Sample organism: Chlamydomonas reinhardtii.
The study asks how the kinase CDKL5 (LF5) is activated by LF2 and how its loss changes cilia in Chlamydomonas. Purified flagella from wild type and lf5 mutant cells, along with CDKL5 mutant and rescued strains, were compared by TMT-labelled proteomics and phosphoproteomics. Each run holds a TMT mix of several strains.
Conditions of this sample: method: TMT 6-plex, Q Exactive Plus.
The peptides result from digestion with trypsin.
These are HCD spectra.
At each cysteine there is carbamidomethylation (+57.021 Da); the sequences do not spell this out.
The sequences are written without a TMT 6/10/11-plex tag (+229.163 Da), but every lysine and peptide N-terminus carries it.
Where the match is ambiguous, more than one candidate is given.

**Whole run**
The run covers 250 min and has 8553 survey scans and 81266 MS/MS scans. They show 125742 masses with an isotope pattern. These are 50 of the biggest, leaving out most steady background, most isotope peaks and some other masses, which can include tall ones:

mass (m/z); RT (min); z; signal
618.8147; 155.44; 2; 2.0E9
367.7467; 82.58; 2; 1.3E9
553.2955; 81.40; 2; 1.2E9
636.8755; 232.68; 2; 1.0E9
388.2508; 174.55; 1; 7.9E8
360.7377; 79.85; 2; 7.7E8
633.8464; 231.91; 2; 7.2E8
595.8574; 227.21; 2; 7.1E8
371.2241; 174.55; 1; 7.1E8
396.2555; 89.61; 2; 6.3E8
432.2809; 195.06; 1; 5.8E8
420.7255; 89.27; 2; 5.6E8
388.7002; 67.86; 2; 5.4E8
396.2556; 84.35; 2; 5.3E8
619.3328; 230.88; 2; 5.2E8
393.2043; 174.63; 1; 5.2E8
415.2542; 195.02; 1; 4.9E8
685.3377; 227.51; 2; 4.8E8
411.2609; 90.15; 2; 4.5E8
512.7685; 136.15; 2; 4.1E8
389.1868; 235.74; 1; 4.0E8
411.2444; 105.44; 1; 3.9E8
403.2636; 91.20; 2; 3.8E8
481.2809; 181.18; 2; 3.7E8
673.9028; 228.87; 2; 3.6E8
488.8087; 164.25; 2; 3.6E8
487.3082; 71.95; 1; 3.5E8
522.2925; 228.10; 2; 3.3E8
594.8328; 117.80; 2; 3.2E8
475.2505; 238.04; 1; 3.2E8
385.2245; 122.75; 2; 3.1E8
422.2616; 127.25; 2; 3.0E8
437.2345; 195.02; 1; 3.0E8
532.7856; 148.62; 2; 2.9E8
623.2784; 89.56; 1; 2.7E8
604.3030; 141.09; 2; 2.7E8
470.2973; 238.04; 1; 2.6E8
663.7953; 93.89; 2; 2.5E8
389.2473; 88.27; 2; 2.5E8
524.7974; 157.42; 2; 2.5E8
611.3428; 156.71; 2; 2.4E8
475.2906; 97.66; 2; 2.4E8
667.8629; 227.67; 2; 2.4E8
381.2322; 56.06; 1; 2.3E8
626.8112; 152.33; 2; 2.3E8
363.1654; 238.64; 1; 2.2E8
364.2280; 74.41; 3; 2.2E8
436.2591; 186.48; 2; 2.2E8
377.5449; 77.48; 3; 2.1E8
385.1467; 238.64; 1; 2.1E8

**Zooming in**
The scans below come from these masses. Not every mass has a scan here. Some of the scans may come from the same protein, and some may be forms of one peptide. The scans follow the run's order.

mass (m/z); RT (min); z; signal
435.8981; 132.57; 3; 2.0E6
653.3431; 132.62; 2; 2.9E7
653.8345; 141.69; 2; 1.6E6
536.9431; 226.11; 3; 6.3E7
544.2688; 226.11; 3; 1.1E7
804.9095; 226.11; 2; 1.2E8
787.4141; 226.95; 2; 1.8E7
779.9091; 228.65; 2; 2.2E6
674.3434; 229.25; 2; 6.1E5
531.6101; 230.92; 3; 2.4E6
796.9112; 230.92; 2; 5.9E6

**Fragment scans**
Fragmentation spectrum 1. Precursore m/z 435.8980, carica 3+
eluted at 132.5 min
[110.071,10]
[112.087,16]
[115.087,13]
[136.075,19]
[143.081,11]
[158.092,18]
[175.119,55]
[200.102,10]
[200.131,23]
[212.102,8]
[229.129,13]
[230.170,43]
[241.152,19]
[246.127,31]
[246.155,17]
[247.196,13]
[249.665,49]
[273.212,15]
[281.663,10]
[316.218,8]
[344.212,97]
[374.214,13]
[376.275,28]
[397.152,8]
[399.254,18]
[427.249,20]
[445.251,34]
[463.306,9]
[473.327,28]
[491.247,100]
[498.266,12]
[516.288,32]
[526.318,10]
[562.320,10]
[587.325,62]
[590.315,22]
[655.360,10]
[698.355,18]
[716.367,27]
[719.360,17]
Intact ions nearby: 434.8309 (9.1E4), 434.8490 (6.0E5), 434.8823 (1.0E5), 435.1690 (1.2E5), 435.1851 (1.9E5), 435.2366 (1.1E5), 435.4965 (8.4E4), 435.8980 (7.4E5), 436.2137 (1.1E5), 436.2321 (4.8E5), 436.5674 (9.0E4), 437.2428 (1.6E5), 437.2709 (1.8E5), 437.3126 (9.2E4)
Ion assignments:
- b2, 491.25
- b1, 344.21
- y6, 587.33
- y1, 175.12
- cleaved tag, 230.17
- y4, 445.25
- y5, 516.29
- y7, 716.37
- b3, 590.32
- b2-CH4SO, 427.25
- y1-NH3, 158.09
- y7-H2O, 698.36
- y2, 246.16
- b4, 719.36
- R-NH3 immonium, 112.09
- internal-AA-CO, 115.09
- y3, 374.21
- y2-NH3, 229.13
- internal-AA, 143.08
- internal-AQ, 200.10
- a3, 562.32
- b4-CH4SO, 655.36
- b3-CH4SO, 526.32
- a1, 316.22
Candidates:
#1 NM(+15.99)VEAAAQAR [99%]
Source protein: 5-methyltetrahydropteroyltriglutamate--homocysteine methyltransferase (Q39586)

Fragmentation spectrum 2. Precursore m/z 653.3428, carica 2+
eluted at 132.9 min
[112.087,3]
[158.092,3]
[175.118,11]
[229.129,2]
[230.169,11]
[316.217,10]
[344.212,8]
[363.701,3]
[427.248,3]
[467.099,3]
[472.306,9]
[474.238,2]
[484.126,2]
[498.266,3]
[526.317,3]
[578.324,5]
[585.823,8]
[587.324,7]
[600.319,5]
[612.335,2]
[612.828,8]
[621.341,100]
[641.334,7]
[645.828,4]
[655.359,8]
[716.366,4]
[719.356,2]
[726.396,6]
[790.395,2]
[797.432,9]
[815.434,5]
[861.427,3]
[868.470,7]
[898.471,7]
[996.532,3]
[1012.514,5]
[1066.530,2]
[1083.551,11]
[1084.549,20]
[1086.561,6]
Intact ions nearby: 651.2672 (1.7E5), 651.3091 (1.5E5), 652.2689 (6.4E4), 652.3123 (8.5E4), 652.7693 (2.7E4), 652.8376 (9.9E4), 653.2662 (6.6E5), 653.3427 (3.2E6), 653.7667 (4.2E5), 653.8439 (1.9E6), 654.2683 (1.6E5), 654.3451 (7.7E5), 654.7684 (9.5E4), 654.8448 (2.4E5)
The same neutral mass as scan 1, in a different charge state and at about the same time. The peaks in common include scan 1's b1, b4, y1, y6 and y7.
Ion assignments:
- precursor-CH4SO²⁺, 621.34
- cleaved tag, 230.17
- y1, 175.12
- a1, 316.22
- b6-CH4SO, 797.43
- b1, 344.21
- b4-CH4SO, 655.36
- y6, 587.32
- b7-CH4SO, 868.47
- y9-CH4SO, 898.47
- b5-CH4SO, 726.40
- y8, 815.43
- y7, 716.37
- y1-NH3, 158.09
- b2-CH4SO, 427.25
- b3-CH4SO, 526.32
- R-NH3 immonium, 112.09
- b6, 861.43
- b8-CH4SO, 996.53
- b5, 790.40
- b4, 719.36
- y2-NH3, 229.13
Candidates:
#1 NM(+15.99)VEAAAQAR [99%]
Source protein: 5-methyltetrahydropteroyltriglutamate--homocysteine methyltransferase (Q39586)

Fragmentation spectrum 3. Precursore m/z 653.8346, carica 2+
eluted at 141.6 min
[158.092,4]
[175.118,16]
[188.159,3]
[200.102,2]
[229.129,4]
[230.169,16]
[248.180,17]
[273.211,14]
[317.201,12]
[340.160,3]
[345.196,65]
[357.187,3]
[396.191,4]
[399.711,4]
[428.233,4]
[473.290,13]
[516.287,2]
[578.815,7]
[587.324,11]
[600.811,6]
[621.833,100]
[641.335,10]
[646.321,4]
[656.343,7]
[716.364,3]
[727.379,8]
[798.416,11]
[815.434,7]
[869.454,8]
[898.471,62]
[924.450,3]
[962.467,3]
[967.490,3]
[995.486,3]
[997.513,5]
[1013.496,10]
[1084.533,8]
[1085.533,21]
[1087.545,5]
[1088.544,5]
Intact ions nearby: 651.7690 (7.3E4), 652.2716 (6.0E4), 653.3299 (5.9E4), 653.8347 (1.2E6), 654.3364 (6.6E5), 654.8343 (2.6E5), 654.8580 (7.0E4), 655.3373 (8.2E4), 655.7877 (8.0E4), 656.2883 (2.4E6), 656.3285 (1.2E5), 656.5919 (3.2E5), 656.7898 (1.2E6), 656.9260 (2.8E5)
Compared with scan 1, the neutral mass is about 0.98 Da heavier. Recurring here: scan 1's y1, y5, y6 and y7. Shifted by that mass: that scan's b1 to 345.20.
Ion assignments:
- precursor-CH4SO²⁺, 621.83
- b1, 345.20
- y9-CH4SO, 898.47
- y1, 175.12
- cleaved tag, 230.17
- a1, 317.20
- y6, 587.32
- b6-CH4SO, 798.42
- b5-CH4SO, 727.38
- b7-CH4SO, 869.45
- y8, 815.43
- b4-CH4SO, 656.34
- b8-CH4SO, 997.51
- y1-NH3, 158.09
- y2-NH3, 229.13
- b2-CH4SO, 428.23
- y8-NH3²⁺, 399.71
- y7, 716.36
- y3-NH3, 357.19
- y9, 962.47
- y5, 516.29
Candidates:
#1 N(+0.98)M(+15.99)VEAAAQAR [99%]
Source protein: 5-methyltetrahydropteroyltriglutamate--homocysteine methyltransferase (Q39586)

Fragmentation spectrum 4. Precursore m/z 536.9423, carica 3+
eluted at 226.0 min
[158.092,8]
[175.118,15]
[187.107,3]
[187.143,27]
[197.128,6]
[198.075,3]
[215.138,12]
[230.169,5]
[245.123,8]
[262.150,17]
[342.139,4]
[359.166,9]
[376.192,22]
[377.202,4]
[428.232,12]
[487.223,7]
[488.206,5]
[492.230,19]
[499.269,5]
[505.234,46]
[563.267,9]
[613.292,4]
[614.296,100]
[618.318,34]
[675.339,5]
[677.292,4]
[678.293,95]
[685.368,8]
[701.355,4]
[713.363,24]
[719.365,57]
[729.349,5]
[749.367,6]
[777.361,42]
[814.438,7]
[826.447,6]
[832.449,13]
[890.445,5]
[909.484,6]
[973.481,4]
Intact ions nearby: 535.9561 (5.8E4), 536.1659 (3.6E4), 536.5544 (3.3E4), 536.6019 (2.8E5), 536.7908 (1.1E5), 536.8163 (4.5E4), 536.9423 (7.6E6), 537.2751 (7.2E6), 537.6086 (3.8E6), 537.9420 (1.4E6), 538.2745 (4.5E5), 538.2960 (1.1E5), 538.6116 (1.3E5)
Ion assignments:
- b4-CH4SO, 614.30
- b4, 678.29
- y6, 719.37
- y4, 505.23
- b5, 777.36
- y5, 618.32
- internal-LT-CO, 187.14
- b5-CH4SO, 713.36
- y3, 376.19
- b2, 492.23
- y2, 262.15
- y1, 175.12
- y7, 832.45
- internal-LT, 215.14
- b2-CH4SO, 428.23
- y3-NH3, 359.17
- b3, 563.27
- y1-NH3, 158.09
- y2-NH3, 245.12
- y7-H2O, 814.44
- y4-H2O, 487.22
- b6-CH4SO, 826.45
- a5, 749.37
- internal-LT-H2O, 197.13
- b6, 890.45
- cleaved tag, 230.17
- b3-CH4SO, 499.27
- y4-NH3, 488.21
- b7-H2O, 973.48
- y6-H2O, 701.36
- b1, 377.20
Candidates:
#1 M(+15.99)DADVLTIENSR [99%]
Source protein: 5-methyltetrahydropteroyltriglutamate--homocysteine methyltransferase (Q39586)

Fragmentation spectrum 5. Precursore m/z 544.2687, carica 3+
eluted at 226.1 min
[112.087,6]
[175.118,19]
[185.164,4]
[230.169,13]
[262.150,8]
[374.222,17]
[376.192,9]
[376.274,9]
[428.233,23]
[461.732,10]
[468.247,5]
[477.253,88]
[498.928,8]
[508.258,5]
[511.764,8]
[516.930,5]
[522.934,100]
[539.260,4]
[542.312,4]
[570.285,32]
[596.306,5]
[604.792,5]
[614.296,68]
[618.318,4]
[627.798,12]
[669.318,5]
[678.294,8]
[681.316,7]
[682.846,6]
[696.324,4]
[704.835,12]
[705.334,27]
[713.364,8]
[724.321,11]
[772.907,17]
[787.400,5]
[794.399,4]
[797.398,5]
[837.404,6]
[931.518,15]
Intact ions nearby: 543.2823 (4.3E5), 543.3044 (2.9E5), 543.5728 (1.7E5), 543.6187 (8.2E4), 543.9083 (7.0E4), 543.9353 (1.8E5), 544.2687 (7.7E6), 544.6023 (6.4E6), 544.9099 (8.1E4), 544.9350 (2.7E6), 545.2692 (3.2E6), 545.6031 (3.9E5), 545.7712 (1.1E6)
Against scan 4, this peptide measures about 21.98 Da heavier. Shared peaks include scan 4's y1, y2, y3 and y5.
Ion assignments:
- precursor-CH4SO³⁺, 522.93
- y10²⁺, 570.29
- b2-CH4SO, 428.23
- y1, 175.12
- y8, 931.52
- cleaved tag, 230.17
- y11²⁺, 627.80
- y3, 376.19
- y2, 262.15
- R-NH3 immonium, 112.09
- y5, 618.32
Candidates:
#1 M(+15.99)DADVLTIENSR with a sodium ion in place of a proton (+21.982 Da); the site is not settled [90%]
Source protein: 5-methyltetrahydropteroyltriglutamate--homocysteine methyltransferase (Q39586)

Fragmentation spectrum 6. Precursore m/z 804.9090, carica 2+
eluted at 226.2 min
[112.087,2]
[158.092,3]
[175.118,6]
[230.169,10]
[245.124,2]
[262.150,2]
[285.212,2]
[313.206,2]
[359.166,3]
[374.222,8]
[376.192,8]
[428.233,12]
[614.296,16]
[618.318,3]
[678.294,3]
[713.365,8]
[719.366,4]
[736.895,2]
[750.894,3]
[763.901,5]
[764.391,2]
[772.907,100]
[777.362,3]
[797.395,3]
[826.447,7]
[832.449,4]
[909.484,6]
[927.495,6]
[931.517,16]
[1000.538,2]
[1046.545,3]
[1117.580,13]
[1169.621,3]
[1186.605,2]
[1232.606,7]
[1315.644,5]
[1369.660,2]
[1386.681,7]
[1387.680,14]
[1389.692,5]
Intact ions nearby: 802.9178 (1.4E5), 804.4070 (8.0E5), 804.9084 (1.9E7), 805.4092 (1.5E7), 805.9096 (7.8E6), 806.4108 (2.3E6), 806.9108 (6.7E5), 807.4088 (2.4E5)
Same neutral mass as scan 4, at another charge and at about the same time. The peaks in common include that scan's b4, b5, y1, y2, y3, y5, y6 and y7.
Ion assignments:
- precursor-CH4SO²⁺, 772.91
- b4-CH4SO, 614.30
- y8, 931.52
- y10, 1117.58
- b2-CH4SO, 428.23
- cleaved tag, 230.17
- b5-CH4SO, 713.37
- y3, 376.19
- y11, 1232.61
- b6-CH4SO, 826.45
- y1, 175.12
- b7-CH4SO, 927.50
- y7, 832.45
- y6, 719.37
- y9, 1046.55
- b9-CH4SO, 1169.62
- b4, 678.29
- y5, 618.32
- b5, 777.36
- y3-NH3, 359.17
- y1-NH3, 158.09
- y2-NH3, 245.12
- y2, 262.15
- R-NH3 immonium, 112.09
Candidates:
#1 M(+15.99)DADVLTIENSR [99%]
Source protein: 5-methyltetrahydropteroyltriglutamate--homocysteine methyltransferase (Q39586)

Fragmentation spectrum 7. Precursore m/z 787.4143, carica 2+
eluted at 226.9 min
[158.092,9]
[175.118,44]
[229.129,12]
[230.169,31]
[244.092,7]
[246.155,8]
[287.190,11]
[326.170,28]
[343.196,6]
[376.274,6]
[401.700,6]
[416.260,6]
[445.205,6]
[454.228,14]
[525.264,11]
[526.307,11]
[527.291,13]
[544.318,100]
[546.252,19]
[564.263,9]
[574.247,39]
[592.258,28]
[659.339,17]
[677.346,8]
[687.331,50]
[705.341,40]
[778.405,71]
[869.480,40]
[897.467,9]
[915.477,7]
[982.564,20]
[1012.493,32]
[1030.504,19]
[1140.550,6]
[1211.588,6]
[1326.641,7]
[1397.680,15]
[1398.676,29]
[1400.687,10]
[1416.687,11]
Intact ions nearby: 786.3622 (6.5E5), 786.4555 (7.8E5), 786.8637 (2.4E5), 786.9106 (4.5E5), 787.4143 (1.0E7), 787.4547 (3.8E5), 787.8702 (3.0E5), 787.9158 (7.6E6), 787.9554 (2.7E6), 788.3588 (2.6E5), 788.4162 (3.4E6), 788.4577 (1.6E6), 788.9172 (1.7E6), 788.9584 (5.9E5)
Ion assignments: no ion series assigned
Candidates: unassigned

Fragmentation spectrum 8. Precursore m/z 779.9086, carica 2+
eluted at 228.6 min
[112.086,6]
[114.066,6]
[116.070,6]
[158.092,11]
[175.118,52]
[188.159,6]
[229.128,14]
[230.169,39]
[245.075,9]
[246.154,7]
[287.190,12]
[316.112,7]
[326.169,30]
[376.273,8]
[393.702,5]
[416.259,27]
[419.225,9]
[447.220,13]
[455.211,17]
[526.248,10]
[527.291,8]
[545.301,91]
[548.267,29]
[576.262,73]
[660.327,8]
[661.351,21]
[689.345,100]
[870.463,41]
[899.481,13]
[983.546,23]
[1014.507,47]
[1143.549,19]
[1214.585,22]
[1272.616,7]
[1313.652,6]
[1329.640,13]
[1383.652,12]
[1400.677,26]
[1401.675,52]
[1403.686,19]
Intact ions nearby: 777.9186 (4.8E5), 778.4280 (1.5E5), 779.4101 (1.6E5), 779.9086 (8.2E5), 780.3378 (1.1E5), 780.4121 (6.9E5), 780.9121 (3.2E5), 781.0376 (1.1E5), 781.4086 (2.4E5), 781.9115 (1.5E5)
Ion assignments:
- b4, 689.35
- y5, 545.30
- b3, 576.26
- y1, 175.12
- b7, 1014.51
- y8, 870.46
- cleaved tag, 230.17
- internal-PLD, 326.17
- a3, 548.27
- y4, 416.26
- y9, 983.55
- b9, 1214.59
- a4, 661.35
- b8, 1143.55
- internal-PLDQ(+0.98), 455.21
- y2-NH3, 229.13
- b2, 447.22
- b6, 899.48
- b1, 287.19
- y1-NH3, 158.09
- internal-PLDQ(+0.98)A, 526.25
- internal-DQ(+0.98), 245.08
- a2, 419.23
- y6, 660.33
- y2, 246.15
- y11, 1272.62
- internal-DQ(+0.98)A, 316.11
- R-NH3 immonium, 112.09
- b10, 1313.65
Candidates:
#1 GCELPLDQ(+0.98)AVAR [99%]
Source protein: 5-methyltetrahydropteroyltriglutamate--homocysteine methyltransferase (Q39586)

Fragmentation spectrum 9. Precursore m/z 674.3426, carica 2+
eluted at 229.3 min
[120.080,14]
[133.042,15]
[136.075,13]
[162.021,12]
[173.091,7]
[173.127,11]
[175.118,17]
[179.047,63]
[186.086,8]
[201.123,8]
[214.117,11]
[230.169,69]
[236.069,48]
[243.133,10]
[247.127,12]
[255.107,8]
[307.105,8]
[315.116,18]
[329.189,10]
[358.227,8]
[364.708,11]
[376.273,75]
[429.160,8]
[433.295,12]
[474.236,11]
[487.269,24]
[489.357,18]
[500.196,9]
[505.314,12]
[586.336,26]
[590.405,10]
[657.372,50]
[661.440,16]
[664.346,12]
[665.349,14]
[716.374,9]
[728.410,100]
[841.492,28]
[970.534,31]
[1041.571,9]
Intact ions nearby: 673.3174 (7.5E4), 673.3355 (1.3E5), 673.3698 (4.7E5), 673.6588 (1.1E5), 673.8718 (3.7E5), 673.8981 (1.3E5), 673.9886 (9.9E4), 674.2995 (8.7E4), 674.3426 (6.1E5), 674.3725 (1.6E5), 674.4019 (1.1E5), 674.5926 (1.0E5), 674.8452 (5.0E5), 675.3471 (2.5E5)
Ion assignments:
- b5, 728.41
- cleaved tag, 230.17
- y1, 179.05
- b4, 657.37
- y2, 236.07
- b7, 970.53
- b6, 841.49
- b3, 586.34
- b2, 487.27
- C(cam) immonium, 133.04
- internal-LE, 243.13
- b8, 1041.57
- b1, 358.23
- y3, 307.11
Candidates:
#1 QEVAALEAAGC [99%]
Source protein: 5-methyltetrahydropteroyltriglutamate--homocysteine methyltransferase (Q39586)

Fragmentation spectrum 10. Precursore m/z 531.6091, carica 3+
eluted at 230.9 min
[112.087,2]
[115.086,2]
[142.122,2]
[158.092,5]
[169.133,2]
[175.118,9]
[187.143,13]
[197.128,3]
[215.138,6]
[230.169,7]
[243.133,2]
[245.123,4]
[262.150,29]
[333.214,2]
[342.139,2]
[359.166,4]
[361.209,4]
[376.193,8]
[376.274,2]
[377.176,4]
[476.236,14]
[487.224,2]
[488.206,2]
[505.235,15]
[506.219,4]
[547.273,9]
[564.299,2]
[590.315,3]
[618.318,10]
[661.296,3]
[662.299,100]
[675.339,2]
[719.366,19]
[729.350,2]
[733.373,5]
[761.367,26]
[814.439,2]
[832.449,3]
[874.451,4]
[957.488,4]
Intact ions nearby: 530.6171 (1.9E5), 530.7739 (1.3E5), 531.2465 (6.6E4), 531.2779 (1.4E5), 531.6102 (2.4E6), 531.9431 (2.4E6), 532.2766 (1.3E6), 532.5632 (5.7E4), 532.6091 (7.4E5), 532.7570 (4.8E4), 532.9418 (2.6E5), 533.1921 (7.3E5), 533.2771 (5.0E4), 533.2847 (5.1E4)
Relative to scan 6, the neutral mass is about 16.00 Da lighter. Recurring here: that scan's y1, y2, y3, y5, y6 and y7. Moved by the same mass: that scan's b4 to 662.30, b5 to 761.37.
Ion assignments:
- b4, 662.30
- y2, 262.15
- b5, 761.37
- y6, 719.37
- y4, 505.24
- b2, 476.24
- internal-LT-CO, 187.14
- y5, 618.32
- y1, 175.12
- b3, 547.27
- y3, 376.19
- cleaved tag, 230.17
- internal-LT, 215.14
- y1-NH3, 158.09
- a5, 733.37
- y2-NH3, 245.12
- b7-H2O, 957.49
- b6, 874.45
- y3-NH3, 359.17
- b1, 361.21
- y7, 832.45
- internal-LT-H2O, 197.13
- y4-H2O, 487.22
- R-NH3 immonium, 112.09
- y7-H2O, 814.44
- y4-NH3, 488.21
- a1, 333.21
- internal-IE, 243.13
Candidates:
#1 MDADVLTIENSR [99%]
Source protein: 5-methyltetrahydropteroyltriglutamate--homocysteine methyltransferase (Q39586)

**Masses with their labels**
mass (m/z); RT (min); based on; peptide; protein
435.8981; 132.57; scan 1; NM(+15.99)VEAAAQAR; 5-methyltetrahydropteroyltriglutamate--homocysteine methyltransferase (Q39586)
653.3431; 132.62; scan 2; NM(+15.99)VEAAAQAR; 5-methyltetrahydropteroyltriglutamate--homocysteine methyltransferase (Q39586)
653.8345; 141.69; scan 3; N(+0.98)M(+15.99)VEAAAQAR; 5-methyltetrahydropteroyltriglutamate--homocysteine methyltransferase (Q39586)
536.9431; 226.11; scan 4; M(+15.99)DADVLTIENSR; 5-methyltetrahydropteroyltriglutamate--homocysteine methyltransferase (Q39586)
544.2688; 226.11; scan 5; M(+15.99)DADVLTIENSR + a sodium ion in place of a proton (+21.982 Da) (site open); 5-methyltetrahydropteroyltriglutamate--homocysteine methyltransferase (Q39586)
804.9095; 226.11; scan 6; M(+15.99)DADVLTIENSR; 5-methyltetrahydropteroyltriglutamate--homocysteine methyltransferase (Q39586)
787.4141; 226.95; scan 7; unknown; -
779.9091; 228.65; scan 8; GCELPLDQ(+0.98)AVAR; 5-methyltetrahydropteroyltriglutamate--homocysteine methyltransferase (Q39586)
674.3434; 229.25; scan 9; QEVAALEAAGC; 5-methyltetrahydropteroyltriglutamate--homocysteine methyltransferase (Q39586)
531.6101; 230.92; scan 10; MDADVLTIENSR; 5-methyltetrahydropteroyltriglutamate--homocysteine methyltransferase (Q39586)
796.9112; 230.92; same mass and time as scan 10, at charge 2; MDADVLTIENSR; 5-methyltetrahydropteroyltriglutamate--homocysteine methyltransferase (Q39586)

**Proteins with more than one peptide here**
- Scans 1, 2, 3, 4, 5, 6, 8, 9 and 10: 4 peptides of 5-methyltetrahydropteroyltriglutamate--homocysteine methyltransferase (Q39586). These scans cover residues 171-182, 597-607, 671-682 and 760-769 of its 814 residues.